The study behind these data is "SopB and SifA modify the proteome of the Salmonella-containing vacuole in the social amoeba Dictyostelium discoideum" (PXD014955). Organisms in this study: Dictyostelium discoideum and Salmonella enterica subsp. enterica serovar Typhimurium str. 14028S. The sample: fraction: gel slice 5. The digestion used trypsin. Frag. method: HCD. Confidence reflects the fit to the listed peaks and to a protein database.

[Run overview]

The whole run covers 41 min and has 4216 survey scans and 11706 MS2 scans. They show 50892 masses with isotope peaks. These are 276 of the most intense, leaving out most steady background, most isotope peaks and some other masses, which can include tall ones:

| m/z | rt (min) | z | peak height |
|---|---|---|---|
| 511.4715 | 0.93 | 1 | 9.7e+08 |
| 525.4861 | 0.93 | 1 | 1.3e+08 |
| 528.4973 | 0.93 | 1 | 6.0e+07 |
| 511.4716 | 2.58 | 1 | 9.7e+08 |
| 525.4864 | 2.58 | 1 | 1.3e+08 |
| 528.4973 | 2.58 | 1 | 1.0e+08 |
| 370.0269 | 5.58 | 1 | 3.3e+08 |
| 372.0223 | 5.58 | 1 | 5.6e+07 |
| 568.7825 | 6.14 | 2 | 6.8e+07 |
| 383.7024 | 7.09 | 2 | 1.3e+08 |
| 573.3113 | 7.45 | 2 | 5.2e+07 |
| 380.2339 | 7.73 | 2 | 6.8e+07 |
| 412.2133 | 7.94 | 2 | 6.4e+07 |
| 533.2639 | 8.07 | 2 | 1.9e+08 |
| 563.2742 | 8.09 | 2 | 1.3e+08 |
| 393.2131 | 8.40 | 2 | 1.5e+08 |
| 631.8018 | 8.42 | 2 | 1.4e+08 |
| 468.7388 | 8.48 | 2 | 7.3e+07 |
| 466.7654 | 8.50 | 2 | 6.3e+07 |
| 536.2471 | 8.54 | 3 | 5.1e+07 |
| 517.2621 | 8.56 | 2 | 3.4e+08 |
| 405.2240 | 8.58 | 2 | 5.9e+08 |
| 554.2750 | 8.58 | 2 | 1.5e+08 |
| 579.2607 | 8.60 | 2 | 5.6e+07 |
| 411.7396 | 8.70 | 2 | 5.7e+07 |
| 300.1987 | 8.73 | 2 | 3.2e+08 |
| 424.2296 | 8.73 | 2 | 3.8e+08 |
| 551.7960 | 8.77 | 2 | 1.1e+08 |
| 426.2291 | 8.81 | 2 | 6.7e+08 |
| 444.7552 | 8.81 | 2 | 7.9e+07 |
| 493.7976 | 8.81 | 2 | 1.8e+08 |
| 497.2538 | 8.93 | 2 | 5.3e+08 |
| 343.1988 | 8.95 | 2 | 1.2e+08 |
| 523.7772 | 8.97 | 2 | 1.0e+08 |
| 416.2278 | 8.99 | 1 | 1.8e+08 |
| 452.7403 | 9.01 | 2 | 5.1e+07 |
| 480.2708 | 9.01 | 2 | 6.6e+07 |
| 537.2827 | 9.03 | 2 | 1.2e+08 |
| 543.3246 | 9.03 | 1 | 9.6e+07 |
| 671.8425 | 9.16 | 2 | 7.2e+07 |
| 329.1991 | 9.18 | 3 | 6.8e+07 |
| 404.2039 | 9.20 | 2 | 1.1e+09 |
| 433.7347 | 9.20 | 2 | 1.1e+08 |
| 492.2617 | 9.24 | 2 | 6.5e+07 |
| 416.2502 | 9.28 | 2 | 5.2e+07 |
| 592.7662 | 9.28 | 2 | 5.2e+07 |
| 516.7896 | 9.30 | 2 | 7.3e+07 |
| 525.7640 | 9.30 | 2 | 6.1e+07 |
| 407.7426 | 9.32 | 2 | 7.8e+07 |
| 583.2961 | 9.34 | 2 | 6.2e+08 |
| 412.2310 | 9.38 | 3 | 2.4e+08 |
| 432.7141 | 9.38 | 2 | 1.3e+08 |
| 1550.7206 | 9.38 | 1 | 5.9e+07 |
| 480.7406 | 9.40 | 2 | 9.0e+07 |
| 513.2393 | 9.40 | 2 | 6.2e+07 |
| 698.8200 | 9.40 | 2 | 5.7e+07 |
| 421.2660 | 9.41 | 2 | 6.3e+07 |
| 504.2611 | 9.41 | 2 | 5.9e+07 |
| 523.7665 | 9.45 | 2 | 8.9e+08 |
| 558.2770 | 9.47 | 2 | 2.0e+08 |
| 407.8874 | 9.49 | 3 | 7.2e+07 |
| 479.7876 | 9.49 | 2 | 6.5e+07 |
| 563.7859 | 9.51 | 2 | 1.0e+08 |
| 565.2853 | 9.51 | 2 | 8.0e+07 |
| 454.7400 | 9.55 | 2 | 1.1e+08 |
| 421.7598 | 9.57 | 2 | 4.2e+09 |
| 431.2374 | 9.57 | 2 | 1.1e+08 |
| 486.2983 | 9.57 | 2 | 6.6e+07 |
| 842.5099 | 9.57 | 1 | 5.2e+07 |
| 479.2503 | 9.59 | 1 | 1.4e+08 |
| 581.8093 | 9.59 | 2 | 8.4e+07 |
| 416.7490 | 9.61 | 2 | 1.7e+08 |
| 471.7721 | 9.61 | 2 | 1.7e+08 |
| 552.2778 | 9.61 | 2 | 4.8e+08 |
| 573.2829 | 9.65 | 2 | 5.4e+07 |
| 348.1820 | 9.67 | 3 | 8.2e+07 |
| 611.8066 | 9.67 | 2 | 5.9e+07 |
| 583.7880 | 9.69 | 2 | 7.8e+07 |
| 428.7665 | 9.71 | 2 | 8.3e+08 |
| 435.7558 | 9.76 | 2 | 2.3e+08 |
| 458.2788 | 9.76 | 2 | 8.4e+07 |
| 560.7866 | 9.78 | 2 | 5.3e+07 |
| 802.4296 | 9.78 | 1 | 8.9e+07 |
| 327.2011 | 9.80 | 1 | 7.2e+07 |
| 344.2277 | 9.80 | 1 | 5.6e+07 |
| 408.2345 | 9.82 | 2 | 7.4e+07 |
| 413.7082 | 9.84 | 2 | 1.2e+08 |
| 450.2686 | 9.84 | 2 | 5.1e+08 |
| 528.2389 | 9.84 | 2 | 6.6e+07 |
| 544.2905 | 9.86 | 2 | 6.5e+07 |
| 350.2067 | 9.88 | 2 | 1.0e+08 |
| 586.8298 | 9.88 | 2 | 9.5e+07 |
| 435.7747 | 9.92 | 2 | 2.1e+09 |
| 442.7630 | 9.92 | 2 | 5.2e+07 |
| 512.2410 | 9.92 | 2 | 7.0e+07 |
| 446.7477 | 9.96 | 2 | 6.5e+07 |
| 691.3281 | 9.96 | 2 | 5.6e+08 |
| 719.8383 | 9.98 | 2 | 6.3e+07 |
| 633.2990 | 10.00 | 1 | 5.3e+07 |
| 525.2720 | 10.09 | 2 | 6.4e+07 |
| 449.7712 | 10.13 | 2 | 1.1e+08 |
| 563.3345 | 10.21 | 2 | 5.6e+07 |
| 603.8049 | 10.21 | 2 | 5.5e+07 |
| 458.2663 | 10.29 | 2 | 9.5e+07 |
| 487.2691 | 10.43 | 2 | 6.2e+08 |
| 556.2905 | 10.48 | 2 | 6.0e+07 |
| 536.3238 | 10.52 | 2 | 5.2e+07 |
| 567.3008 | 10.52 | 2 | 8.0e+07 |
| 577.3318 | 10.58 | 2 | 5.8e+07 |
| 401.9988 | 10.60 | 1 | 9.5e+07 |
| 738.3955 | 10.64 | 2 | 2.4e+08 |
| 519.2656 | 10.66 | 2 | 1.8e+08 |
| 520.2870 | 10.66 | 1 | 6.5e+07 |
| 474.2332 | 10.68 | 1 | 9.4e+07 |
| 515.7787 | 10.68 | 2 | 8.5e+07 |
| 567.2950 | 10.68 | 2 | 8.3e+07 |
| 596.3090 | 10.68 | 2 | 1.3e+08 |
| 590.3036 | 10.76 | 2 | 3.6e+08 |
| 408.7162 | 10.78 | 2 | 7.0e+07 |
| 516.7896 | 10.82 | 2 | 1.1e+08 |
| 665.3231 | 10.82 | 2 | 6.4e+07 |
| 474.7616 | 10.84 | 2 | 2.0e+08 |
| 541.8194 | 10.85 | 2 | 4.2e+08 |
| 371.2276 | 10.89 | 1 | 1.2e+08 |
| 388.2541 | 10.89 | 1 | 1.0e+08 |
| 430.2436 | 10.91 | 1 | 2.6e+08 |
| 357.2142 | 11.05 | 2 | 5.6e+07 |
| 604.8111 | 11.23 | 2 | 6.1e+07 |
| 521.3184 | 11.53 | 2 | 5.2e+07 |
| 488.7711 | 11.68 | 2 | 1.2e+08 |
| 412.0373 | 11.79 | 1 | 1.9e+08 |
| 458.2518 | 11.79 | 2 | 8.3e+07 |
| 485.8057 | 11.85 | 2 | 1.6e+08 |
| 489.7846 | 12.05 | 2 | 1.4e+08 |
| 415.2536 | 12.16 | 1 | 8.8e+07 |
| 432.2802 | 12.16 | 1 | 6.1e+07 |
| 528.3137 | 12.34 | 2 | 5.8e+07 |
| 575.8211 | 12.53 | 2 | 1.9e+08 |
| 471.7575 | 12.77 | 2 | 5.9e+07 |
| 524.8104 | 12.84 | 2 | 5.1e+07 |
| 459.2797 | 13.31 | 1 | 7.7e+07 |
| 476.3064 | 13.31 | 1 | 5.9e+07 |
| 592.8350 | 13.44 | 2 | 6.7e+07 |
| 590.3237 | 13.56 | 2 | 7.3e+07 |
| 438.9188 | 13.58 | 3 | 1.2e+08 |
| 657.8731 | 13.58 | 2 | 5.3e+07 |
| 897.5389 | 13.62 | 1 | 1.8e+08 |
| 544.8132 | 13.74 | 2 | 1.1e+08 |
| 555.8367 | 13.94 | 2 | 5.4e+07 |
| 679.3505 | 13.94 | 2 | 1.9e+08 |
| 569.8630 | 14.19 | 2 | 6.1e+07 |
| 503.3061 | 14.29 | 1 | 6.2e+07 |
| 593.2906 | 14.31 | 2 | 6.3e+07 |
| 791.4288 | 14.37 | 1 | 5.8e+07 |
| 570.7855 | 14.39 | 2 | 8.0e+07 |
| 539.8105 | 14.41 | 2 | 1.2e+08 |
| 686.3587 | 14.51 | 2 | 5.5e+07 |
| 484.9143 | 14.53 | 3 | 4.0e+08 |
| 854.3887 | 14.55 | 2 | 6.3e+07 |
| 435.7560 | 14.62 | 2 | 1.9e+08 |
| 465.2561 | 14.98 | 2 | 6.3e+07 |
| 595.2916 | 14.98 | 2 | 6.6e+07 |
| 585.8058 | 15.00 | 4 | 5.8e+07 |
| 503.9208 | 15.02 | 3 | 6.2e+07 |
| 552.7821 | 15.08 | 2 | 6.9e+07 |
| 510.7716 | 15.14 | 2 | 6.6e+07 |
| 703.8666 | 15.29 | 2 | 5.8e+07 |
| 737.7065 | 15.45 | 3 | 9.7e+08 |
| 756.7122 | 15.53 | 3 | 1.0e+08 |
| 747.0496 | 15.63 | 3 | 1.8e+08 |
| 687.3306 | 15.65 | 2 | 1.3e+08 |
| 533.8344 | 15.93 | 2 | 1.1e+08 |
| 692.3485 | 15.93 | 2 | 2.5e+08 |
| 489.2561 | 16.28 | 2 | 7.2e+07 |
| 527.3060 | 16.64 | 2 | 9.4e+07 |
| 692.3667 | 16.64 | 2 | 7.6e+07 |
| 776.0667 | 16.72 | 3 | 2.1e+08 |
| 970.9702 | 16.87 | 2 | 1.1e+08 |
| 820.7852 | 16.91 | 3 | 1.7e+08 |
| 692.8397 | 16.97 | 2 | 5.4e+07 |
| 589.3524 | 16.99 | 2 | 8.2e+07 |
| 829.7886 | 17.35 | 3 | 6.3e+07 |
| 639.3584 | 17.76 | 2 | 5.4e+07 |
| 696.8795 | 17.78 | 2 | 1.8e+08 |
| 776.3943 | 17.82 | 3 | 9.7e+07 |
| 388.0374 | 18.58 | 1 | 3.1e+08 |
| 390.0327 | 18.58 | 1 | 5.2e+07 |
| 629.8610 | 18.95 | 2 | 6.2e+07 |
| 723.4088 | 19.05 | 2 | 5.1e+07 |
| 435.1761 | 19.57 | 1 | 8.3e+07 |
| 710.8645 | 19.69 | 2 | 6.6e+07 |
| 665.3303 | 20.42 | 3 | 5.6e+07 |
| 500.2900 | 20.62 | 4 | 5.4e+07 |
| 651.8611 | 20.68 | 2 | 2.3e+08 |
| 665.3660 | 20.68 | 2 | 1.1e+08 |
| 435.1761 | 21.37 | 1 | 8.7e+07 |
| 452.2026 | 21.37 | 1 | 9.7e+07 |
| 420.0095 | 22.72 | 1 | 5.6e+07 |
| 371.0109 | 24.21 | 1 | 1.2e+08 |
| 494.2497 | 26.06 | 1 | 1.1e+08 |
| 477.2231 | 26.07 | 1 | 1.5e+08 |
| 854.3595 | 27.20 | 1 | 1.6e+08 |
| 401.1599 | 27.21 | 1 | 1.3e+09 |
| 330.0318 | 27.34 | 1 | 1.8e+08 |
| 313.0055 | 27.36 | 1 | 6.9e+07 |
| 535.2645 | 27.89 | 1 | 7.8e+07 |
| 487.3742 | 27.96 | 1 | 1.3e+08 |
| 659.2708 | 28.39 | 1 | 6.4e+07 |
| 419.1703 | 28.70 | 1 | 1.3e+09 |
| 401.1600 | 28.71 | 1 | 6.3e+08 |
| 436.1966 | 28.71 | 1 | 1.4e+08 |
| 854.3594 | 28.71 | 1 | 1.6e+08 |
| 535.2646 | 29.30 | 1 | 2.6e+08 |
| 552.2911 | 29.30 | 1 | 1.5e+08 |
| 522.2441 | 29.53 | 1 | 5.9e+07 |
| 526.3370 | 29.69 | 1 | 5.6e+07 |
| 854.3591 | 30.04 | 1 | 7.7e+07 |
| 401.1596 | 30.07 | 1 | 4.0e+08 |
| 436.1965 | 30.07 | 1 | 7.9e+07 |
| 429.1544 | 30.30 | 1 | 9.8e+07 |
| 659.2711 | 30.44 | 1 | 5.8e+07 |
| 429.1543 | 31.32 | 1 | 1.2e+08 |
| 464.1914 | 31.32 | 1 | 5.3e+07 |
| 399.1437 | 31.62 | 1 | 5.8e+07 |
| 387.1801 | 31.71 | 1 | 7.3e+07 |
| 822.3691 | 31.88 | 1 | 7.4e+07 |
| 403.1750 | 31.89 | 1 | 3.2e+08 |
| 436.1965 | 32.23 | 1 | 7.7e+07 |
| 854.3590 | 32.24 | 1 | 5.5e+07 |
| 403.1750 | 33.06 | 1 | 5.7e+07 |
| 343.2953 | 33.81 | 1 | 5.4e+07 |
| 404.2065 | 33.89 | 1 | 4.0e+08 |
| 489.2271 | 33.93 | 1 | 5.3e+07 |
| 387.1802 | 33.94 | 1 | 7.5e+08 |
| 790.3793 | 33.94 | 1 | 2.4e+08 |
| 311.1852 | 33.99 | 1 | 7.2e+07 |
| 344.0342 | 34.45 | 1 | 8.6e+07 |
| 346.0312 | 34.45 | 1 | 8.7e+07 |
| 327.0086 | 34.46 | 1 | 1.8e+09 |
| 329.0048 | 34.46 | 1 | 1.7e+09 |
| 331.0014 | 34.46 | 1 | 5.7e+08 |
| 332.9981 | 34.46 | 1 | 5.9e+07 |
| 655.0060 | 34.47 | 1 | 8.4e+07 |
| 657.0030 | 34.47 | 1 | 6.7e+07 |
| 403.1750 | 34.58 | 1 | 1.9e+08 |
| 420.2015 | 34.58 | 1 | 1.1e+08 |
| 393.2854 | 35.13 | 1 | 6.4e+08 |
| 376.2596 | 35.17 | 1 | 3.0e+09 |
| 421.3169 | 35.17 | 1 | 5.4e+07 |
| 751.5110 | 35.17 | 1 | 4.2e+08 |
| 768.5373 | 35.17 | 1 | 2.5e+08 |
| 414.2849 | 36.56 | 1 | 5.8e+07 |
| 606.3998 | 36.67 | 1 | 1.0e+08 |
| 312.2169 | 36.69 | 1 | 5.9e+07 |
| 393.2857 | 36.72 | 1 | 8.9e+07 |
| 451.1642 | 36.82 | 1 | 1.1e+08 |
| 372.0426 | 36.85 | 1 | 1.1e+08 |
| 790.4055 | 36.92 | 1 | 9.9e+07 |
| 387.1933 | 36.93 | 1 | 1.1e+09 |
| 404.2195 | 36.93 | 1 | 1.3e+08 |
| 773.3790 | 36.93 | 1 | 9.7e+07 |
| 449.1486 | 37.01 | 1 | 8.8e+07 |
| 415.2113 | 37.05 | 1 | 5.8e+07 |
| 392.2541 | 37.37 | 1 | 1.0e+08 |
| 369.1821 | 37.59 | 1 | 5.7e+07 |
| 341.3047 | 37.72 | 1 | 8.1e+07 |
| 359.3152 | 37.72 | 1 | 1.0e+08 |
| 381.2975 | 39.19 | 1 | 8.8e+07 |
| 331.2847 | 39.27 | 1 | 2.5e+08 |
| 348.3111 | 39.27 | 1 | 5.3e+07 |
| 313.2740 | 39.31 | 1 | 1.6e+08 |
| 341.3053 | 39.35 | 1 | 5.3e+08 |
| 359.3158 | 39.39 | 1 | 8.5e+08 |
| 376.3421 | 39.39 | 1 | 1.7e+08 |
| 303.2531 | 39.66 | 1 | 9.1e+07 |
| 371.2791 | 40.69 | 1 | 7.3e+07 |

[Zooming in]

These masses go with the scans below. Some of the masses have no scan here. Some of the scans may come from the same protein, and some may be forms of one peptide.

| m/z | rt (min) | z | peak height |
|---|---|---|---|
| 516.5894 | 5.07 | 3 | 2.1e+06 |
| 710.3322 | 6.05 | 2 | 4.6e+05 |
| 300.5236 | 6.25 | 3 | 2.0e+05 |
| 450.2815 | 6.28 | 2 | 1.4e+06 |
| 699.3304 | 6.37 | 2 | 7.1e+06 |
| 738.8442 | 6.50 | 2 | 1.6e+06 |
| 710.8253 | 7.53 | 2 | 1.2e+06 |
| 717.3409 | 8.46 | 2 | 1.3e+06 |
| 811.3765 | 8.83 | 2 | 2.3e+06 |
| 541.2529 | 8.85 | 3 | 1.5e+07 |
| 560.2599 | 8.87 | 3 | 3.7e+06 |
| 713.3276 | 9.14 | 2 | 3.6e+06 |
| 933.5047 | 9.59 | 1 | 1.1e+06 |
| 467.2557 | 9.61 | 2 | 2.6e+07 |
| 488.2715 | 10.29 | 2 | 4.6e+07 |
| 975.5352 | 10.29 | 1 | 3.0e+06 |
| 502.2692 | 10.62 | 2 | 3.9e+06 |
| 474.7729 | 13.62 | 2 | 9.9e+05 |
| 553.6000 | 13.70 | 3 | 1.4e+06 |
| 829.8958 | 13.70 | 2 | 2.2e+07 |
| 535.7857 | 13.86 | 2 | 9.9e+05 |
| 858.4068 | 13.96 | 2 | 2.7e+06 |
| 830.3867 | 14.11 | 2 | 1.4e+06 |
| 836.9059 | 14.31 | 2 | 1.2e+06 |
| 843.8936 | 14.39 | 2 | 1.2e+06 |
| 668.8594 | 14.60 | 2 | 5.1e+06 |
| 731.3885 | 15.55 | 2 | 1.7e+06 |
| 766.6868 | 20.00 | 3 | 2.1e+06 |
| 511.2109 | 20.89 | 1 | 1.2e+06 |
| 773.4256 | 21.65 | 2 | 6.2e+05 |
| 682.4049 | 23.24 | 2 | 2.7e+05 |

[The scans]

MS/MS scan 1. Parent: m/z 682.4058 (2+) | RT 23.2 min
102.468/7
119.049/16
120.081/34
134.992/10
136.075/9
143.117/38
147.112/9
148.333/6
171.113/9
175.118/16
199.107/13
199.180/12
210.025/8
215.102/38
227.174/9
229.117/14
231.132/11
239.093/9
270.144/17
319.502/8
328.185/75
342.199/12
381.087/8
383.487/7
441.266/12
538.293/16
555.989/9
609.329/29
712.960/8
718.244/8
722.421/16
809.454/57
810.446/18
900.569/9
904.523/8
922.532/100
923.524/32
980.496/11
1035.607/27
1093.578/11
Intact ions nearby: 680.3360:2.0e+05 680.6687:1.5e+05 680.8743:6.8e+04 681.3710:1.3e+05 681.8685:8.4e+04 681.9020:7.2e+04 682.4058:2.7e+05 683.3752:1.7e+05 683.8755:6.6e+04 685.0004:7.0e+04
Peaks accounted for: 175.118 [y1]; 538.293 [y4]; 609.329 [y5]; 722.421 [y6]; 809.454 [y7]; 922.532 [y8]; 1035.607 [y9]; 215.102 [b2]; 328.185 [b3]; 441.266 [b4]; 904.523 [y8-H2O]; 199.180 [int LI-CO]; 227.174 [int LI]; 229.117 [int DL]; 342.199 [int DLI]; 136.075 [imm(Y)]
Proposed sequence: VDLILSLASLYR isolated at M+1, 99%

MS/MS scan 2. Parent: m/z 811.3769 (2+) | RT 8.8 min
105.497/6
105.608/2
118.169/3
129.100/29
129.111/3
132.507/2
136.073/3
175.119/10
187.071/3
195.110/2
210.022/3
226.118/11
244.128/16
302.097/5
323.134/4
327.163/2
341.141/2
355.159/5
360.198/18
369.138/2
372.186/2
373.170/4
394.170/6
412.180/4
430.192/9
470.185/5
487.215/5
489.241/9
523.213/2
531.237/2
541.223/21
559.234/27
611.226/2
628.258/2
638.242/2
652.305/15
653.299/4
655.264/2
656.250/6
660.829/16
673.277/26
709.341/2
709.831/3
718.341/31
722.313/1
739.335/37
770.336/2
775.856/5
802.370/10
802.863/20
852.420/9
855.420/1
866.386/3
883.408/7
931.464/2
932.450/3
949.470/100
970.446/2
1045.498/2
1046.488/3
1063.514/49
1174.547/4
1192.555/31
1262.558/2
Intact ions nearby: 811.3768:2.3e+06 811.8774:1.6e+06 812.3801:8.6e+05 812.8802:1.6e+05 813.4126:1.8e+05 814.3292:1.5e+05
Peaks accounted for: 175.119 [y1]; 360.198 [y3]; 489.241 [y4]; 652.305 [y5]; 739.335 [y6]; 852.420 [y7]; 949.470 [y8]; 1063.514 [y9]; 1192.555 [y10]; 660.829 [y11²⁺]; 718.341 [y12²⁺]; 775.856 [y13²⁺]; 187.071 [b2]; 302.097 [b3]; 430.192 [b4]; 559.234 [b5]; 673.277 [b6]; 770.336 [b7]; 883.408 [b8]; 970.446 [b9]; 1262.558 [b11]; 722.313 [y6-NH3]; 931.464 [y8-H2O]; 932.450 [y8-NH3]; 1045.498 [y9-H2O]; 1046.488 [y9-NH3]; 1174.547 [y10-H2O]; 709.341 [y12-H2O²⁺]; 709.831 [y12-NH3²⁺]; 412.180 [b4-H2O]; 541.223 [b5-H2O]; 655.264 [b6-H2O]; 656.250 [b6-NH3]; 866.386 [b8-NH3]; 531.237 [a5]; 855.420 [a8]; 802.370 [prec-H2O²⁺]; 802.863 [prec-NH3²⁺]; 244.128 [int DK]; 355.159 [int DKE-H2O]; 372.186 [int KEN]; 373.170 [int DKE]; 487.215 [int DKEN]; 136.073 [imm(Y)]
Proposed sequence: ADDKENPISYEGQR, 99%

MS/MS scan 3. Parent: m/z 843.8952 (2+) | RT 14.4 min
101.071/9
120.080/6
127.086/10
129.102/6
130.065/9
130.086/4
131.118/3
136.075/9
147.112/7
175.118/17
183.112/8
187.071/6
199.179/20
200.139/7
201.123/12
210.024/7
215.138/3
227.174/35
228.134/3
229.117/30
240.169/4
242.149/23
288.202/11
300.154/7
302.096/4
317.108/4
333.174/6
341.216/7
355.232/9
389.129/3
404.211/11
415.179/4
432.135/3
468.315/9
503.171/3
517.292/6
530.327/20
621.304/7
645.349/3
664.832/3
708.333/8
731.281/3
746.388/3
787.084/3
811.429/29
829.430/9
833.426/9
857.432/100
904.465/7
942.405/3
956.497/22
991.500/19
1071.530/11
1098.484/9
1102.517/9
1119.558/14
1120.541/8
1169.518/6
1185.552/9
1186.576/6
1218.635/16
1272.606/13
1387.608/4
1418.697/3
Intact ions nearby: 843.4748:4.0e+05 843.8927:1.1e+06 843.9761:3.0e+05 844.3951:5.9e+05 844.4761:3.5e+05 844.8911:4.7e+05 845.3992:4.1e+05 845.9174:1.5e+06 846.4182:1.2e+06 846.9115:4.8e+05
Peaks accounted for: 175.118 [y1]; 288.202 [y2]; 530.327 [y4]; 645.349 [y5]; 857.432 [y7]; 956.497 [y8]; 1071.530 [y9]; 1185.552 [y10]; 1272.606 [y11]; 1387.608 [y12]; 229.117 [b2]; 300.154 [b3]; 415.179 [b4]; 731.281 [b7]; 201.123 [a2]; 302.096 [int DAD]; 317.108 [int DSN]; 389.129 [int DADS]; 432.135 [int DSND]
Proposed sequence: IDADSNDVPS(+27.99)DIEIR, 85%

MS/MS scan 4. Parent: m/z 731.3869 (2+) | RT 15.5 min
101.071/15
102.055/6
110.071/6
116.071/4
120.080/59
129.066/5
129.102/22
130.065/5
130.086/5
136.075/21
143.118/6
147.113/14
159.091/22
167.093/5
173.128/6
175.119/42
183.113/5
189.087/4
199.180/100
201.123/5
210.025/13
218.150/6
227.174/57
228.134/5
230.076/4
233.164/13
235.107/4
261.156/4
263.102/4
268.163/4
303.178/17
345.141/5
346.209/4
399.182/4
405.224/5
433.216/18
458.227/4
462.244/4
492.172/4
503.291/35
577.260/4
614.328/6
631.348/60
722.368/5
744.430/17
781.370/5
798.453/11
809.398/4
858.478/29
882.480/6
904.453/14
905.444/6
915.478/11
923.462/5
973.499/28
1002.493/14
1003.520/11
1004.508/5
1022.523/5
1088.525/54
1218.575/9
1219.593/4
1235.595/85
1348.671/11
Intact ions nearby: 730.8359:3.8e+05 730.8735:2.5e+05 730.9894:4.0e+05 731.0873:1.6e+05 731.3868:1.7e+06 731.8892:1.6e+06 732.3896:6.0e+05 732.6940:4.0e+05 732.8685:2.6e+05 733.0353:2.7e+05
Peaks accounted for: 175.119 [y1]; 303.178 [y2]; 503.291 [y4]; 631.348 [y5]; 744.430 [y6]; 858.478 [y7]; 973.499 [y8]; 1088.525 [y9]; 1235.595 [y10]; 1348.671 [y11]; 227.174 [b2]; 614.328 [y5-NH3]; 1218.575 [y10-NH3]; 199.180 [a2]; 173.128 [int SI-CO]; 183.113 [int SI-H2O]; 201.123 [int SI]; 228.134 [int NI]; 230.076 [int DN]; 233.164 [int LF-CO]; 235.107 [int FD-CO]; 261.156 [int LF]; 263.102 [int FD]; 492.172 [int FDDN]; 101.071 [imm(Q)]; 120.080 [imm(F)]
Proposed sequence: ILFDDNIQSIQR, 99%

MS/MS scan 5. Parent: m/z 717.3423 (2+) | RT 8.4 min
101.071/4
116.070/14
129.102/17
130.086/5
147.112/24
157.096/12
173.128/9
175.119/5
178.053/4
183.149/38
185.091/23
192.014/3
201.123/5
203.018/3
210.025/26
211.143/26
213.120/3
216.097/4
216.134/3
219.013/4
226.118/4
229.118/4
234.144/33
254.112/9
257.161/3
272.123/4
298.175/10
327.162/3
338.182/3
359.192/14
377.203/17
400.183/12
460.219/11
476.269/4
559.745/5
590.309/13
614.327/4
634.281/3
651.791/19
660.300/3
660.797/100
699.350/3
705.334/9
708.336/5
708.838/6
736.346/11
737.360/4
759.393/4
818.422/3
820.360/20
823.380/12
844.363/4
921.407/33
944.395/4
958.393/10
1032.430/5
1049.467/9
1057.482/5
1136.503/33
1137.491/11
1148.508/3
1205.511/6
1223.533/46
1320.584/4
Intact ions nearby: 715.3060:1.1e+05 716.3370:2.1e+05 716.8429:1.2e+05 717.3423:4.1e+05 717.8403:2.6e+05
Peaks accounted for: 147.112 [y1]; 234.144 [y2]; 377.203 [y3]; 476.269 [y4]; 590.309 [y5]; 705.334 [y6]; 820.360 [y7]; 921.407 [y8]; 1049.467 [y9]; 1136.503 [y10]; 1223.533 [y11]; 1320.584 [y12]; 660.797 [y12²⁺]; 211.143 [b2]; 298.175 [b3]; 844.363 [b8]; 1057.482 [b10]; 129.102 [y1-H2O]; 130.086 [y1-NH3]; 216.134 [y2-H2O]; 359.192 [y3-H2O]; 1032.430 [y9-NH3]; 559.745 [y10-H2O²⁺]; 1205.511 [y11-H2O]; 651.791 [y12-H2O²⁺]; 183.149 [a2]; 708.336 [prec-H2O²⁺]; 157.096 [int PS-CO]; 185.091 [int PS]; 216.097 [int SQ]; 254.112 [int PSS-H2O]; 272.123 [int PSS]; 400.183 [int PSSQ]; 101.071 [imm(Q)]; 708.838 [prec-H2O²⁺ iso1]
Proposed sequence: LPSSQTDDNVE(+14.02)SK, 90%

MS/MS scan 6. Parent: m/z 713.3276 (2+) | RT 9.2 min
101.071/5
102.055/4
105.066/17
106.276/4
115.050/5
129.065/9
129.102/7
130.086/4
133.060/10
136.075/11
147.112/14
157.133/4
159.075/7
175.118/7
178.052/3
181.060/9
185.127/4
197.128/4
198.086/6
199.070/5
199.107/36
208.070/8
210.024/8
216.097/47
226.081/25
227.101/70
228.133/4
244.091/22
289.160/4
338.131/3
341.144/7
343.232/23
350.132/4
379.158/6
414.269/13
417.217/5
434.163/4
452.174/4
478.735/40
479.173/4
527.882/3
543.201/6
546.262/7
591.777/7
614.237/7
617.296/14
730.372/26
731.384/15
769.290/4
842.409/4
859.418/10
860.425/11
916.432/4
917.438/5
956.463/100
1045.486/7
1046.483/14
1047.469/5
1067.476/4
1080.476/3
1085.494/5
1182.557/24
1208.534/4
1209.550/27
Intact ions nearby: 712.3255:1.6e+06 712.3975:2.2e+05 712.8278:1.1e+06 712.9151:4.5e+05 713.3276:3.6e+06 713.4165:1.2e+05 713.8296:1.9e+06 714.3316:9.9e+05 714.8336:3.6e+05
Peaks accounted for: 147.112 [y1]; 343.232 [y3]; 414.269 [y4]; 730.372 [y7]; 859.418 [y8]; 956.463 [y9]; 478.735 [y9²⁺]; 1182.557 [y11]; 591.777 [y11²⁺]; 244.091 [b2]; 341.144 [b3]; 129.102 [y1-H2O]; 130.086 [y1-NH3]; 226.081 [b2-H2O]; 452.174 [b4-H2O]; 216.097 [a2]; 197.128 [int PV]; 199.107 [int PE-CO]; 227.101 [int PE]; 543.201 [int PESND]; 614.237 [int PESNDA]; 101.071 [imm(Q)]; 102.055 [imm(E)]; 860.425 [y8 iso1]
Proposed sequence: (+27.99)-SQPEPESNDAPVK, 75% or S(+27.99)QPEPESNDAPVK, 10%
Localization is not certain.

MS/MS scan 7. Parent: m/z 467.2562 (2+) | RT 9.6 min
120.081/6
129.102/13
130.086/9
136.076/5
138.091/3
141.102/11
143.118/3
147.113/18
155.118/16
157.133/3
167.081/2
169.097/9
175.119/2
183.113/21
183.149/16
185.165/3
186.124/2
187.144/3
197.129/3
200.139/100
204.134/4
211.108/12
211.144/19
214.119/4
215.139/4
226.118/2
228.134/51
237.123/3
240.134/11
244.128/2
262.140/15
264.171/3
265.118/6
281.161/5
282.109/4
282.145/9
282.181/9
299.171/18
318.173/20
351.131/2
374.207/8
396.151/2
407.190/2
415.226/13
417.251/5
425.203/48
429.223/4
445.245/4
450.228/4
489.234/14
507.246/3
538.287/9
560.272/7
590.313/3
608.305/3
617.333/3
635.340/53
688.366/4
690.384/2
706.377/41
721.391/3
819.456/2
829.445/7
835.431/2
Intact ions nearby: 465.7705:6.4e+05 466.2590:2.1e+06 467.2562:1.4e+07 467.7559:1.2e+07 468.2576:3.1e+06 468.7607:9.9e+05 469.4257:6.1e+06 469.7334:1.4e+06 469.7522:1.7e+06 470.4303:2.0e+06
Peaks accounted for: 147.113 [y1]; 262.140 [y2]; 425.203 [y3]; 538.287 [y4]; 635.340 [y5]; 318.173 [y5²⁺]; 706.377 [y6]; 819.456 [y7]; 228.134 [b2]; 299.171 [b3]; 129.102 [y1-H2O]; 130.086 [y1-NH3]; 244.128 [y2-H2O]; 407.190 [y3-H2O]; 617.333 [y5-H2O]; 688.366 [y6-H2O]; 211.108 [b2-NH3]; 281.161 [b3-H2O]; 282.145 [b3-NH3]; 200.139 [a2]; 141.102 [int AP-CO]; 169.097 [int AP]; 183.149 [int PI-CO]; 211.144 [int PI]; 282.181 [int LAP]; 374.207 [int PIY]; 445.245 [int APIY]; 489.234 [int PIYD]; 136.076 [imm(Y)]
Proposed sequence: NLAPIYDK, 99%

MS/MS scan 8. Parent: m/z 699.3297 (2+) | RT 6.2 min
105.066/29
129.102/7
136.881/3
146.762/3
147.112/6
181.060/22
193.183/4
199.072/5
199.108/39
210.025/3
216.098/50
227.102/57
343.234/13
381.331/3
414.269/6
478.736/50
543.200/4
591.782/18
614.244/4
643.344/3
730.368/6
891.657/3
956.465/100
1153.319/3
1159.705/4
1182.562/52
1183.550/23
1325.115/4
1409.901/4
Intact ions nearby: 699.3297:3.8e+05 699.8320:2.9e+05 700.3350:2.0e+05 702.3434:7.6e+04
Peaks accounted for: 147.112 [y1]; 343.234 [y3]; 414.269 [y4]; 643.344 [y6]; 730.368 [y7]; 956.465 [y9]; 478.736 [y9²⁺]; 1182.562 [y11]; 591.782 [y11²⁺]; 216.098 [b2]; 129.102 [y1-H2O]; 199.072 [b2-NH3]; 199.108 [int PE-CO]; 227.102 [int PE]; 543.200 [int PESND]; 614.244 [int PESNDA]
Proposed sequence: SQPEPESNDAPVK, 99%

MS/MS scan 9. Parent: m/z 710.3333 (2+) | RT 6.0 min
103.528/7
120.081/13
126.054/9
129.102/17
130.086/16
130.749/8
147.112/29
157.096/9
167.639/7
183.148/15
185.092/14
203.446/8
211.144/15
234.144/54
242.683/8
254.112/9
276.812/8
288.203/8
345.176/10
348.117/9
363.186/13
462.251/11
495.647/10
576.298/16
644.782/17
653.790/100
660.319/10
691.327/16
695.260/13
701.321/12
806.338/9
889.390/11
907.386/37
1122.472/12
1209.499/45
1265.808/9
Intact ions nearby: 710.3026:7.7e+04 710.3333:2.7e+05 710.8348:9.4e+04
Compared with scan 5, this peptide measures about 14.02 Da lighter. Recurring here: that scan's b2, y1 and y2. Shifted by that mass: that scan's y3 to 363.186, y4 to 462.251, y5 to 576.298, y6 to 691.327, y7 to 806.338.
Peaks accounted for: 147.112 [y1]; 234.144 [y2]; 363.186 [y3]; 462.251 [y4]; 576.298 [y5]; 691.327 [y6]; 806.338 [y7]; 907.386 [y8]; 1122.472 [y10]; 1209.499 [y11]; 653.790 [y12²⁺]; 211.144 [b2]; 129.102 [y1-H2O]; 130.086 [y1-NH3]; 345.176 [y3-H2O]; 889.390 [y8-H2O]; 644.782 [y12-H2O²⁺]; 183.148 [a2]; 701.321 [prec-H2O²⁺]; 157.096 [int PS-CO]; 185.092 [int PS]
Proposed sequence: LPSSQTDDNVESK, 99%

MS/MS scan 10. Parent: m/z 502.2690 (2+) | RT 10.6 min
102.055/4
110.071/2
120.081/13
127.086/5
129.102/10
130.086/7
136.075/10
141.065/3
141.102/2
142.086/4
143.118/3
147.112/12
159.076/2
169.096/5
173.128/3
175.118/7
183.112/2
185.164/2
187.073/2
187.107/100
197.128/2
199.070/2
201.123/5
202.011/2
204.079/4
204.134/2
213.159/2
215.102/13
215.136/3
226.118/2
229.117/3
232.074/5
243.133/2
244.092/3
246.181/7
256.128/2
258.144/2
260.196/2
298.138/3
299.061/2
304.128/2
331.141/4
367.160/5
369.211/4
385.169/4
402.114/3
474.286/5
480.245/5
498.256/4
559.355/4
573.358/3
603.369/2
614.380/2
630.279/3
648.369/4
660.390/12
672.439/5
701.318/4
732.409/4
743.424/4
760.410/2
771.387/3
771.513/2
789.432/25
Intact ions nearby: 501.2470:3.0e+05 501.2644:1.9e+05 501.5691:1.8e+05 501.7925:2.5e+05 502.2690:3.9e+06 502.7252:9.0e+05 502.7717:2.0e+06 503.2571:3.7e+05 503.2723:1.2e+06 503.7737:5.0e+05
Peaks accounted for: 147.112 [y1]; 246.181 [y2]; 474.286 [y4]; 573.358 [y5]; 660.390 [y6]; 789.432 [y7]; 215.102 [b2]; 129.102 [y1-H2O]; 130.086 [y1-NH3]; 187.107 [a2]; 185.164 [int IV-CO]; 201.123 [int VE-CO]; 213.159 [int IV]; 229.117 [int VE]; 102.055 [imm(E)]
Proposed sequence: DVESVS(+27.99)IVK, 85%

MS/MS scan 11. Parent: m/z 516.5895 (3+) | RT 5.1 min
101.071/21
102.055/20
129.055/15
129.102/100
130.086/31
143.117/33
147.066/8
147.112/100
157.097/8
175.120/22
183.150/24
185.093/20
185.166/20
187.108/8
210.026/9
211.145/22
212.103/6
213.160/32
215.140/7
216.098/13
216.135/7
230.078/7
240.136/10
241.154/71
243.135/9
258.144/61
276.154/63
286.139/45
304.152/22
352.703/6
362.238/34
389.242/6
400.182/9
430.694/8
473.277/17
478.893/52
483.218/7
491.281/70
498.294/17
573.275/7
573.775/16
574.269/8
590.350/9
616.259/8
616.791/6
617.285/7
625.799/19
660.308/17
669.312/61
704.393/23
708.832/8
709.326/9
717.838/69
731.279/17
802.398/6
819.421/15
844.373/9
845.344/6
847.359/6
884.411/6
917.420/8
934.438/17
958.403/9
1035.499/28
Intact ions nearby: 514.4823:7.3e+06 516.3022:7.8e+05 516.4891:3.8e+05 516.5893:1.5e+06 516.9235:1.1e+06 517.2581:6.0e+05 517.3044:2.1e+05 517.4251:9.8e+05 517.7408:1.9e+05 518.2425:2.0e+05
Against scan 9, this peptide measures about 128.09 Da heavier. The peaks in common include that scan's b2 and y1. Shifted by that mass: that scan's y2 to 362.238 (y3 here), y3 to 491.281 (y4 here), y4 to 590.350 (y5 here), y5 to 704.393 (y6 here), y6 to 819.421 (y7 here).
Peaks accounted for: 147.112 [y1]; 362.238 [y3]; 491.281 [y4]; 590.350 [y5]; 704.393 [y6]; 352.703 [y6²⁺]; 819.421 [y7]; 934.438 [y8]; 1035.499 [y9]; 625.799 [y11²⁺]; 669.312 [y12²⁺]; 717.838 [y13²⁺]; 478.893 [y13³⁺]; 211.145 [b2]; 844.373 [b8]; 958.403 [b9]; 129.102 [y1-H2O]; 130.086 [y1-NH3]; 473.277 [y4-H2O]; 802.398 [y7-NH3]; 917.420 [y8-NH3]; 573.275 [y10-H2O²⁺]; 573.775 [y10-NH3²⁺]; 616.791 [y11-H2O²⁺]; 617.285 [y11-NH3²⁺]; 660.308 [y12-H2O²⁺]; 708.832 [y13-H2O²⁺]; 709.326 [y13-NH3²⁺]; 183.150 [a2]; 157.097 [int PS-CO]; 185.093 [int PS]; 216.098 [int SQ]; 216.135 [int SK]; 230.078 [int DN]; 400.182 [int PSSQ]; 616.259 [int PSSQTD]; 101.071 [imm(Q)]; 102.055 [imm(E)]
Proposed sequence: LPSSQTDDNVESKK, 99%

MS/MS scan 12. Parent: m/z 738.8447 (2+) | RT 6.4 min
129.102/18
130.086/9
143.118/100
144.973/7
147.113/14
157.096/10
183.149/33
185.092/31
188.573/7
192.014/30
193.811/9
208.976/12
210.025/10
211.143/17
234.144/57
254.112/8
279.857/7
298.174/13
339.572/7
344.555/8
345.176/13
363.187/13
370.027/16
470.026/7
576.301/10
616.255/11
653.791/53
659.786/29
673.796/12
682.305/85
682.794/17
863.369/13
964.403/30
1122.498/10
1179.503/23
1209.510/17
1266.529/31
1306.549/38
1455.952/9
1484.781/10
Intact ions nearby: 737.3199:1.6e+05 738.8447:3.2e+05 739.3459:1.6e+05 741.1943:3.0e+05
Peaks accounted for: 147.113 [y1]; 234.144 [y2]; 363.187 [y3]; 576.301 [y5]; 863.369 [y7]; 964.403 [y8]; 1179.503 [y10]; 1266.529 [y11]; 682.305 [y12²⁺]; 211.143 [b2]; 298.174 [b3]; 129.102 [y1-H2O]; 130.086 [y1-NH3]; 345.176 [y3-H2O]; 673.796 [y12-NH3²⁺]; 183.149 [a2]; 157.096 [int PS-CO]; 185.092 [int PS]; 616.255 [int PSSQTD]
Proposed sequence: LPSSQTDD(+57.02)NVESK, 35% or LPSSQTD(+57.02)DNVESK, 35%
Localization is not certain.

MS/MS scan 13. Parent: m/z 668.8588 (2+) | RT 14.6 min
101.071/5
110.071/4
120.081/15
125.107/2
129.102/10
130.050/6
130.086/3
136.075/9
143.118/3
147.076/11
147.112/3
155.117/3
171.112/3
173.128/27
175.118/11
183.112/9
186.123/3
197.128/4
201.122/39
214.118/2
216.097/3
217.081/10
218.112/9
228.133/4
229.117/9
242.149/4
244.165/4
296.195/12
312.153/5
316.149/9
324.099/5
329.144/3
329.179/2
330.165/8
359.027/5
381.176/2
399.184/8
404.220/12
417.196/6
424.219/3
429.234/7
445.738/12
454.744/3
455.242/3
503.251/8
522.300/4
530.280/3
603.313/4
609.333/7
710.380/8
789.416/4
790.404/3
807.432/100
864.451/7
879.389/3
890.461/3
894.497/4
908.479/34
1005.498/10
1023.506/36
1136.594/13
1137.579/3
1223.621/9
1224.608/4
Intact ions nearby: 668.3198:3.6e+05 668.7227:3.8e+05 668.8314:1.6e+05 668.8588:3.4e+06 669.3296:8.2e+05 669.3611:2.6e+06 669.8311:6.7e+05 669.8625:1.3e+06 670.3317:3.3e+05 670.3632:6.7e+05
Peaks accounted for: 175.118 [y1]; 522.300 [y4]; 609.333 [y5]; 710.380 [y6]; 807.432 [y7]; 404.220 [y7²⁺]; 908.479 [y8]; 454.744 [y8²⁺]; 1023.506 [y9]; 1136.594 [y10]; 1223.621 [y11]; 201.122 [b2]; 429.234 [b4]; 530.280 [b5]; 789.416 [y7-H2O]; 790.404 [y7-NH3]; 890.461 [y8-H2O]; 445.738 [y8-H2O²⁺]; 1005.498 [y9-H2O]; 503.251 [y9-H2O²⁺]; 603.313 [y11-H2O²⁺]; 183.112 [b2-H2O]; 296.195 [b3-H2O]; 173.128 [a2]; 217.081 [int DT]; 229.117 [int LD]; 312.153 [int LDT-H2O]; 316.149 [int SLD]; 330.165 [int LDT]; 417.196 [int SLDT]; 120.081 [imm(F)]; 455.242 [y8²⁺ iso1]
Proposed sequence: LSLDTPTSTFVR, 99%

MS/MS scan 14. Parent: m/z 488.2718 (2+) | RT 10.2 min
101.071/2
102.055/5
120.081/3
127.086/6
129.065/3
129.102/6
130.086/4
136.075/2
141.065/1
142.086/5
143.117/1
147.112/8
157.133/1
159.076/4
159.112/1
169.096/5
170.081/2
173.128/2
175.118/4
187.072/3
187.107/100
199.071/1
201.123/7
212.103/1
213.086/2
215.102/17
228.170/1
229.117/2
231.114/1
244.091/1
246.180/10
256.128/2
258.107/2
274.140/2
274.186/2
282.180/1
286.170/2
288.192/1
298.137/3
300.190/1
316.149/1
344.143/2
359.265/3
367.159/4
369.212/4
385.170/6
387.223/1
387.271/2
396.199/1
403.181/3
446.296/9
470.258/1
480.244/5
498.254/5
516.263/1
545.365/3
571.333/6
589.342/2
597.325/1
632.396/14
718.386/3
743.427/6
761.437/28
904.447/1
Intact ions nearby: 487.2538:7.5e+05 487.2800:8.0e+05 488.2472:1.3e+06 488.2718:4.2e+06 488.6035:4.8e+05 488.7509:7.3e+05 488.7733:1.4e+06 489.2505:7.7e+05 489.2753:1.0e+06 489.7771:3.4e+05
Against scan 10, this peptide measures about 27.99 Da lighter. Recurring here: scan 10's b2, y1 and y2. Moved by the same mass: scan 10's y4 to 446.296, y5 to 545.365, y6 to 632.396, y7 to 761.437.
Peaks accounted for: 147.112 [y1]; 246.180 [y2]; 359.265 [y3]; 446.296 [y4]; 545.365 [y5]; 632.396 [y6]; 761.437 [y7]; 215.102 [b2]; 344.143 [b3]; 129.102 [y1-H2O]; 130.086 [y1-NH3]; 228.170 [y2-H2O]; 743.427 [y7-H2O]; 187.107 [a2]; 316.149 [a3]; 173.128 [int SI-CO]; 201.123 [int SI]; 229.117 [int VE]; 256.128 [int SVS-H2O]; 274.140 [int SVS]; 282.180 [int VSI-H2O]; 300.190 [int VSI]; 387.223 [int SVSI]; 403.181 [int ESVS]; 102.055 [imm(E)]
Proposed sequence: DVESVSIVK, 99%

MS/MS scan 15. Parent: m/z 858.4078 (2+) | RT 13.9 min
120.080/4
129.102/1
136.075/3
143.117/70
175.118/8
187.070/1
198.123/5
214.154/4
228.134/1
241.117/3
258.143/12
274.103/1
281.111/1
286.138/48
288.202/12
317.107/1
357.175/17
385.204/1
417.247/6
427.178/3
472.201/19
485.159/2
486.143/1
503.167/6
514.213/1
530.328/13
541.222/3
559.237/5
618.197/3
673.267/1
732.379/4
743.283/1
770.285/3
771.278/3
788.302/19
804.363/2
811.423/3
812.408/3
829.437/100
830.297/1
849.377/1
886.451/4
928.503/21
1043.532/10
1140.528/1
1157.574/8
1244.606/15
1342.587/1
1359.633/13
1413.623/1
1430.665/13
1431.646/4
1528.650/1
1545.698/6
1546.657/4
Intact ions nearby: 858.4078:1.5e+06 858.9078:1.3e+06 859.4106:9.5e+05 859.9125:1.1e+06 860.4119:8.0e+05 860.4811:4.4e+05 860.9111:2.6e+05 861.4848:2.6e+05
Compared with scan 3, the neutral mass is about 29.03 Da heavier. The peaks in common include scan 3's y1, y2 and y4.
Peaks accounted for: 175.118 [y1]; 288.202 [y2]; 417.247 [y3]; 530.328 [y4]; 732.379 [y6]; 829.437 [y7]; 928.503 [y8]; 1043.532 [y9]; 1157.574 [y10]; 1244.606 [y11]; 1359.633 [y12]; 1430.665 [y13]; 1545.698 [y14]; 286.138 [b2]; 357.175 [b3]; 472.201 [b4]; 559.237 [b5]; 788.302 [b7]; 811.423 [y7-H2O]; 812.408 [y7-NH3]; 541.222 [b5-H2O]; 770.285 [b7-H2O]; 771.278 [b7-NH3]; 143.117 [a1]; 258.143 [a2]; 187.070 [int DA]; 274.103 [int ADS]; 317.107 [int DSN]
Proposed sequence: (+57.02)-IDADSNDVPSDIEIR, 85%

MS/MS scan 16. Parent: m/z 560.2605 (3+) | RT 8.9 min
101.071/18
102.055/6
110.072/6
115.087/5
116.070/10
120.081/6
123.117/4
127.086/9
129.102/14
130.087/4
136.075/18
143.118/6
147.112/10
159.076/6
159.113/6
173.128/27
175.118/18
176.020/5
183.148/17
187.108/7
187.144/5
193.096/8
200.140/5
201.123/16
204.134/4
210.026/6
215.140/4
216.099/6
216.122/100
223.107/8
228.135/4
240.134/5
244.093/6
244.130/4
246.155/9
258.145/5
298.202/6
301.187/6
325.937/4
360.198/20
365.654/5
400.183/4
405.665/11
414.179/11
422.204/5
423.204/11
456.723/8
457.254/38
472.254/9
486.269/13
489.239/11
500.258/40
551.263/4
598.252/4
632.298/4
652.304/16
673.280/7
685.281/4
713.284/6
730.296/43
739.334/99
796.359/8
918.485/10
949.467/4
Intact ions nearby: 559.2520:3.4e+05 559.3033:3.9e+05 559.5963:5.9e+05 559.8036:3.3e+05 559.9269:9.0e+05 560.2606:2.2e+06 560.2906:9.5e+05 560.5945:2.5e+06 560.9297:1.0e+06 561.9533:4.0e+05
Peaks accounted for: 175.118 [y1]; 360.198 [y3]; 489.239 [y4]; 652.304 [y5]; 739.334 [y6]; 949.467 [y8]; 244.093 [b2]; 730.296 [b6]; 365.654 [b6²⁺]; 414.179 [b7²⁺]; 405.665 [b7-NH3²⁺]; 216.099 [a2]; 101.071 [imm(Q)]; 102.055 [imm(E)]; 136.075 [imm(Y)]
Proposed sequence: AD(+57.02)DKENPISYEGQR, 30% or (+57.02)-ADDKENPISYEGQR, 30% or ADD(+57.02)KENPISYEGQR, 5%
Localization is not certain.

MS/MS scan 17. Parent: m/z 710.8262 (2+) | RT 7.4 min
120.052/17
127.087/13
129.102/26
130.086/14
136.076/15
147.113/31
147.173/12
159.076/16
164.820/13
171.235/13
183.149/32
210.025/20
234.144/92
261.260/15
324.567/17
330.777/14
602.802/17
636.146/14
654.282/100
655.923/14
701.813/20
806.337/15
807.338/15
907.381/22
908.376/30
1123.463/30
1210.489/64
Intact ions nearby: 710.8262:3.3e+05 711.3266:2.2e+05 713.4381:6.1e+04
Relative to scan 9, the neutral mass is about 0.99 Da heavier. Recurring here: scan 9's y1 and y2. Moved by the same mass, divided by the ion's charge: scan 9's y7 to 807.338, y8 to 908.376, y10 to 1123.463, y11 to 1210.489, y12²⁺ to 654.282.
Peaks accounted for: 147.113 [y1]; 234.144 [y2]; 807.338 [y7]; 908.376 [y8]; 1123.463 [y10]; 1210.489 [y11]; 654.282 [y12²⁺]; 129.102 [y1-H2O]; 130.086 [y1-NH3]; 183.149 [a2]; 701.813 [prec-H2O²⁺]
Proposed sequence: LPSSQTDDN(+0.98)VESK, 90%

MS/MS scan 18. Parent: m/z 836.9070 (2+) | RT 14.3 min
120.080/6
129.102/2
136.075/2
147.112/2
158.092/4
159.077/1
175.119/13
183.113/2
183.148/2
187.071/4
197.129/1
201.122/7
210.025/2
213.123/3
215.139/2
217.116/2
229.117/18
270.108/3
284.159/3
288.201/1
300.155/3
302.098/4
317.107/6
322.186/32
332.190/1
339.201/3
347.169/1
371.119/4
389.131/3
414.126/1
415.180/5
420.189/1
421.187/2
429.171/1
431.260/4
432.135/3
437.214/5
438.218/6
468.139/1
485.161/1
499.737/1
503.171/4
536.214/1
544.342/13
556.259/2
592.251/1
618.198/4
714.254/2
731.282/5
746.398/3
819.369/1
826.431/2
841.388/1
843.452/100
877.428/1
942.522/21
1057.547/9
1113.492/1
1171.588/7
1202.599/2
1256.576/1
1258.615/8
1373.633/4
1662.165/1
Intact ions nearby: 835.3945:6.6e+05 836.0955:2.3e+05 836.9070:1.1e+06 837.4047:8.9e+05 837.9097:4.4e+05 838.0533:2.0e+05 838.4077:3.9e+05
Relative to scan 3, the neutral mass is about 13.98 Da lighter. Shared peaks include that scan's b2, b3, b4, b7, y1 and y2. Moved by the same mass: that scan's y7 to 843.452, y8 to 942.522, y9 to 1057.547, y10 to 1171.588, y11 to 1258.615.
Peaks accounted for: 175.119 [y1]; 288.201 [y2]; 431.260 [y3]; 544.342 [y4]; 746.398 [y6]; 843.452 [y7]; 942.522 [y8]; 1057.547 [y9]; 1171.588 [y10]; 1258.615 [y11]; 229.117 [b2]; 300.155 [b3]; 415.180 [b4]; 731.282 [b7]; 158.092 [y1-NH3]; 826.431 [y7-NH3]; 714.254 [b7-NH3]; 201.122 [a2]; 159.077 [int DA-CO]; 187.071 [int DA]; 197.129 [int VP]; 284.159 [int VPS]; 302.098 [int DAD]; 317.107 [int DSN]; 389.131 [int DADS]; 432.135 [int DSND]; 556.259 [int PSDIE(+14.02)]
Proposed sequence: IDADSNDVPSDIE(+14.02)IR, 90%

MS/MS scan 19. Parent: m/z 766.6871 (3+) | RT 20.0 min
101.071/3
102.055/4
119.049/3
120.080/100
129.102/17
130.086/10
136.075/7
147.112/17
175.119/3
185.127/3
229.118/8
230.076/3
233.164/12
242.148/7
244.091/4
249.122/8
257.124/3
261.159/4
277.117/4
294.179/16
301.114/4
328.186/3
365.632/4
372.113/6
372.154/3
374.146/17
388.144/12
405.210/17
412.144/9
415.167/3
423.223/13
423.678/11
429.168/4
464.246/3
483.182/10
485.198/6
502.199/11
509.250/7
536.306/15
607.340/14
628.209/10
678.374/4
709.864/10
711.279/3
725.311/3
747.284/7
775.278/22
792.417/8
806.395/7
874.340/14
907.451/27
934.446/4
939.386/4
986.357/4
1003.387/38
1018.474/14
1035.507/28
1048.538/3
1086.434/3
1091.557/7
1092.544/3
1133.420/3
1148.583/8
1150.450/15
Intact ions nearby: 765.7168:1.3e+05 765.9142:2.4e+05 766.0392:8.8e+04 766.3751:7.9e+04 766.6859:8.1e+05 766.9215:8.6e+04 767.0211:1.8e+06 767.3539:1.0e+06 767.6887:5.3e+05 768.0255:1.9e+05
Peaks accounted for: 147.112 [y1]; 294.179 [y2]; 423.223 [y3]; 536.306 [y4]; 607.340 [y5]; 678.374 [y6]; 792.417 [y7]; 907.451 [y8]; 1035.507 [y9]; 1148.583 [y10]; 230.076 [b2]; 628.209 [b5]; 775.278 [b6]; 388.144 [b6²⁺]; 874.340 [b7]; 1003.387 [b8]; 502.199 [b8²⁺]; 1150.450 [b9]; 129.102 [y1-H2O]; 130.086 [y1-NH3]; 405.210 [y3-H2O]; 1018.474 [y9-NH3]; 509.250 [y9-H2O²⁺]; 711.279 [b6-CH4SO]; 429.168 [b7-NH3²⁺]; 939.386 [b8-CH4SO]; 986.357 [b8-NH3]; 1133.420 [b9-NH3]; 747.284 [a6]; 185.127 [int AI]; 229.118 [int VE]; 233.164 [int FI-CO]; 242.148 [int IQ]; 244.091 [int QD]; 249.122 [int EF-CO]; 257.124 [int NAA]; 261.159 [int FI]; 277.117 [int EF]; 301.114 [int DNA]; 101.071 [imm(Q)]; 102.055 [imm(E)]; 120.080 [imm(F)]
Proposed sequence: NDHM(+15.99)NFVEFIQDNAAIEFK, 99%

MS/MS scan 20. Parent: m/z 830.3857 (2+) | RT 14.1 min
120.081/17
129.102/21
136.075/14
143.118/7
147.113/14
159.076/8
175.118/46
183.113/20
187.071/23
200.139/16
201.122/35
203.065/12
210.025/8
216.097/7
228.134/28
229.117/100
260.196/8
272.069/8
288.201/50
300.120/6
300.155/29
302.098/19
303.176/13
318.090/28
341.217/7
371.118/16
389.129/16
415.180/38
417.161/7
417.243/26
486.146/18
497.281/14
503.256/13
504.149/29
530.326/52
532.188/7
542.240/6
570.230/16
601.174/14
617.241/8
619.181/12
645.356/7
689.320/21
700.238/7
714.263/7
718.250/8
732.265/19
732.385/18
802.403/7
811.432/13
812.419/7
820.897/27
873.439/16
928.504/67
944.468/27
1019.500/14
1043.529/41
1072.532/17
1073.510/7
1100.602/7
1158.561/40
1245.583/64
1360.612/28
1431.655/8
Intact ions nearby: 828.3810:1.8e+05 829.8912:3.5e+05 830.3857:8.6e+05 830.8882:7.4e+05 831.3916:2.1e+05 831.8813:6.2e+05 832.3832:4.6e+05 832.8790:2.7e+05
Against scan 15, the neutral mass is about 56.04 Da lighter. Shared peaks include that scan's y1, y2, y3, y4, y6, y8 and y9. Shifted by that mass: scan 15's b7 to 732.265.
Peaks accounted for: 175.118 [y1]; 288.201 [y2]; 417.243 [y3]; 530.326 [y4]; 645.356 [y5]; 732.385 [y6]; 928.504 [y8]; 1043.529 [y9]; 1158.561 [y10]; 1245.583 [y11]; 1360.612 [y12]; 1431.655 [y13]; 229.117 [b2]; 300.155 [b3]; 415.180 [b4]; 617.241 [b6]; 732.265 [b7]; 811.432 [y7-H2O]; 812.419 [y7-NH3]; 714.263 [b7-H2O]; 201.122 [a2]; 159.076 [int DA-CO]; 187.071 [int DA]; 203.065 [int DS]; 300.120 [int PSD]; 302.098 [int DAD]; 318.090 [int DSN(+0.98)]; 389.129 [int DADS]; 417.161 [int SN(+0.98)DV]; 542.240 [int PSDIE]
Proposed sequence: IDADSN(+0.98)DVPSDIEIR, 99%

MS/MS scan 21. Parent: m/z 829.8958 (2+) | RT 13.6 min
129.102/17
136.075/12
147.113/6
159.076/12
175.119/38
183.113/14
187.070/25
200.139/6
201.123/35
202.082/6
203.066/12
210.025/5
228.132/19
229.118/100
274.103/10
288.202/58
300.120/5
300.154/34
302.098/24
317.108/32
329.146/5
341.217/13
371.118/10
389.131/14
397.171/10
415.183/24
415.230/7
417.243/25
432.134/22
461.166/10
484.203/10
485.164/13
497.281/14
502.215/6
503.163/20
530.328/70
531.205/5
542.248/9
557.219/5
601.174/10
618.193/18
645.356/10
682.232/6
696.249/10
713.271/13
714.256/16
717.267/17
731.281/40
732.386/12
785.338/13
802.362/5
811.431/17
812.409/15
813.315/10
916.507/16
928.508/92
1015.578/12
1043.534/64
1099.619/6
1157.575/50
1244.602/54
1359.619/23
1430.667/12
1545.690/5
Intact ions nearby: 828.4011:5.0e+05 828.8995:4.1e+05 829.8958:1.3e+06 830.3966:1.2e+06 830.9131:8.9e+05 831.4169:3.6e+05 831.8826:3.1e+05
Against scan 15, the neutral mass is about 57.02 Da lighter. Shared peaks include scan 15's y6, y8, y9, y10, y11, y12, y13 and y14. Shifted by that mass: scan 15's b2 to 229.118, b3 to 300.154, b4 to 415.183, b5 to 502.215, b7 to 731.281.
Peaks accounted for: 175.119 [y1]; 288.202 [y2]; 417.243 [y3]; 530.328 [y4]; 645.356 [y5]; 732.386 [y6]; 928.508 [y8]; 1043.534 [y9]; 1157.575 [y10]; 1244.602 [y11]; 1359.619 [y12]; 1430.667 [y13]; 1545.690 [y14]; 229.118 [b2]; 300.154 [b3]; 415.183 [b4]; 502.215 [b5]; 731.281 [b7]; 811.431 [y7-H2O]; 812.409 [y7-NH3]; 397.171 [b4-H2O]; 484.203 [b5-H2O]; 713.271 [b7-H2O]; 714.256 [b7-NH3]; 813.315 [b8-NH3]; 201.123 [a2]; 159.076 [int DA-CO]; 187.070 [int DA]; 202.082 [int SN]; 203.066 [int DS]; 274.103 [int ADS]; 300.120 [int PSD]; 302.098 [int DAD]; 317.108 [int DSN]; 329.146 [int NDV]; 389.131 [int DADS]; 432.134 [int DSND]
Proposed sequence: IDADSNDVPSDIEIR, 99%

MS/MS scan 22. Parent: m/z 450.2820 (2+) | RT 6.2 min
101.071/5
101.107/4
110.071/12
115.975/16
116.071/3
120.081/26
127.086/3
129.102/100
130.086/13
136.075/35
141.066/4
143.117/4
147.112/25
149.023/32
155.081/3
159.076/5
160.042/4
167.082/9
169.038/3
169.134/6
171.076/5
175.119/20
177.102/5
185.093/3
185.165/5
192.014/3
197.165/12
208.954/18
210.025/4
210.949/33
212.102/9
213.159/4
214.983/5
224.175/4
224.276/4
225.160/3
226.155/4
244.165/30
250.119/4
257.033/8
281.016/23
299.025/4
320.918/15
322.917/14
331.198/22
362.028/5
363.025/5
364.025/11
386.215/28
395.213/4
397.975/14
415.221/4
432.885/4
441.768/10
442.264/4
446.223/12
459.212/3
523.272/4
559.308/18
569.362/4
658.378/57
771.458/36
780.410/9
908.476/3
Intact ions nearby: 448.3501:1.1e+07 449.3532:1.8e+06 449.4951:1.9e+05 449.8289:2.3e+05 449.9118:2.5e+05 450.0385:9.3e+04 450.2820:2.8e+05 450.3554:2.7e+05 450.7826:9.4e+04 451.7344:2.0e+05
Peaks accounted for: 147.112 [y1]; 244.165 [y2]; 331.198 [y3]; 446.223 [y4]; 559.308 [y5]; 658.378 [y6]; 771.458 [y7]; 569.362 [b5]; 129.102 [y1-H2O]; 130.086 [y1-NH3]; 226.155 [y2-H2O]; 224.175 [b2-H2O]; 225.160 [b2-NH3]; 101.107 [a1]; 441.768 [prec-NH3²⁺]; 415.221 [int VLDS]
Proposed sequence: KLVLDSPK, 99%

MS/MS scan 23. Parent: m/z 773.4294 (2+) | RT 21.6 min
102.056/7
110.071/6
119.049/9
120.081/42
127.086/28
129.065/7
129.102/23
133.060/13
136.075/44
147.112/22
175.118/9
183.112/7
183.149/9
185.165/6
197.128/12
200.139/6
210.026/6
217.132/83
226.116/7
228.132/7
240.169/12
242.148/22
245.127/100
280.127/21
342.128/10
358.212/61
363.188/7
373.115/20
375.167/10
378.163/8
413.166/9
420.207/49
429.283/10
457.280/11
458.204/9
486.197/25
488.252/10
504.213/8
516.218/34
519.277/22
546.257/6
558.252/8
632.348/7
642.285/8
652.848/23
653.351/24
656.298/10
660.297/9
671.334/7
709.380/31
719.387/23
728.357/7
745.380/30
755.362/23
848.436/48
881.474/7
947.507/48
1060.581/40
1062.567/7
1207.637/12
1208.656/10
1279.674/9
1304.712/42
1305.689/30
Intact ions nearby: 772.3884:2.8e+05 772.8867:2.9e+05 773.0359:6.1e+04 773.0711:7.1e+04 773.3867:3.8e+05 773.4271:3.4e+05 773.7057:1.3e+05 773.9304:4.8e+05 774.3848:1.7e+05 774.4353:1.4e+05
Peaks accounted for: 147.112 [y1]; 363.188 [y3]; 420.207 [y4]; 519.277 [y5]; 719.387 [y7]; 848.436 [y8]; 947.507 [y9]; 1060.581 [y10]; 1207.637 [y11]; 1304.712 [y12]; 652.848 [y12²⁺]; 129.065 [b2]; 242.148 [b3]; 129.102 [y1-H2O]; 358.212 [int IPF]; 457.280 [int PFLV]; 102.056 [imm(E)]; 120.081 [imm(F)]; 653.351 [y12²⁺ iso1]
Proposed sequence: GAIPFLVESLVGTDK, 99%

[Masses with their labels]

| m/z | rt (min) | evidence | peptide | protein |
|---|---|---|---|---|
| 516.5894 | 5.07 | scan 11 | LPSSQTDDNVESKK | pdi2 |
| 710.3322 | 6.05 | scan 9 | LPSSQTDDNVESK | pdi2 |
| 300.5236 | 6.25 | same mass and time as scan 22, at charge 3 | KLVLDSPK | pdi2 |
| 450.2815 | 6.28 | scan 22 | KLVLDSPK | pdi2 |
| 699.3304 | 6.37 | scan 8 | SQPEPESNDAPVK | pdi2 |
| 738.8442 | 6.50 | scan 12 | LPSSQTDD(+57.02)NVESK (only a guess) | pdi2, if the peptide is right |
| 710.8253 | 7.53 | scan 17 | LPSSQTDDN(+0.98)VESK | pdi2 |
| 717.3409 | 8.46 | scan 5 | LPSSQTDDNVE(+14.02)SK | pdi2 |
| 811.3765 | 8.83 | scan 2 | ADDKENPISYEGQR | pdi2 |
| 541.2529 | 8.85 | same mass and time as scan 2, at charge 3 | ADDKENPISYEGQR | pdi2 |
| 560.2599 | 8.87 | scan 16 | AD(+57.02)DKENPISYEGQR (only a guess) | pdi2, if the peptide is right |
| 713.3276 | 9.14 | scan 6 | (+27.99)-SQPEPESNDAPVK (site uncertain) | pdi2 |
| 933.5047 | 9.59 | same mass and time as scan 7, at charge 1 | NLAPIYDK | pdi2 |
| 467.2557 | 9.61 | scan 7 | NLAPIYDK | pdi2 |
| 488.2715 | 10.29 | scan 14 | DVESVSIVK | pdi2 |
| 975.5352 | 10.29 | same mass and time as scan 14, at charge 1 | DVESVSIVK | pdi2 |
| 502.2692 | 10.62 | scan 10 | DVESVS(+27.99)IVK | pdi2 |
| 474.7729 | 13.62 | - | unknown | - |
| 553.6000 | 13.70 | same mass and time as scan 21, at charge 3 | IDADSNDVPSDIEIR | pdi2 |
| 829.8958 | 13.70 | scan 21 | IDADSNDVPSDIEIR | pdi2 |
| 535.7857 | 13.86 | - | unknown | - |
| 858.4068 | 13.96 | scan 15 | (+57.02)-IDADSNDVPSDIEIR | pdi2 |
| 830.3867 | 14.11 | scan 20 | IDADSN(+0.98)DVPSDIEIR | pdi2 |
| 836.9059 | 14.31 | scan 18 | IDADSNDVPSDIE(+14.02)IR | pdi2 |
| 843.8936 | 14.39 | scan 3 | IDADSNDVPS(+27.99)DIEIR | pdi2 |
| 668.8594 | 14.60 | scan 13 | LSLDTPTSTFVR | pyk |
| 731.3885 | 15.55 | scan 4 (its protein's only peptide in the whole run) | ILFDDNIQSIQR | Endoplasmic reticulum oxidoreductin-1 (Q54IC1) (rests on one peptide) |
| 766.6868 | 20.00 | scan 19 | NDHM(+15.99)NFVEFIQDNAAIEFK | pdi2 |
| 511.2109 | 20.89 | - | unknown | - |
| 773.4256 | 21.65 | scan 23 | GAIPFLVESLVGTDK | pyk |
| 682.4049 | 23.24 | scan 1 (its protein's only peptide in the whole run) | VDLILSLASLYR isolated at M+1 | Uncharacterized protein (Q54T96) (rests on one peptide) |

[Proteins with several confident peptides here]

- Scans 2, 3, 5, 6, 7, 8, 9, 10, 11, 14, 15, 17, 18, 19, 20, 21 and 22: 9 peptides of Protein disulfide-isomerase 2 (pdi2, Q54EN4). These scans cover residues 367-379, 388-395, 411-418, 425-448 and 458-504 of its 513 residues. Scans 12 and 16 may belong here too.
- Scans 13 and 23: 2 peptides of Pyruvate kinase (pyk, Q54RF5). These scans cover residues 10-21 and 441-455 of its 507 residues.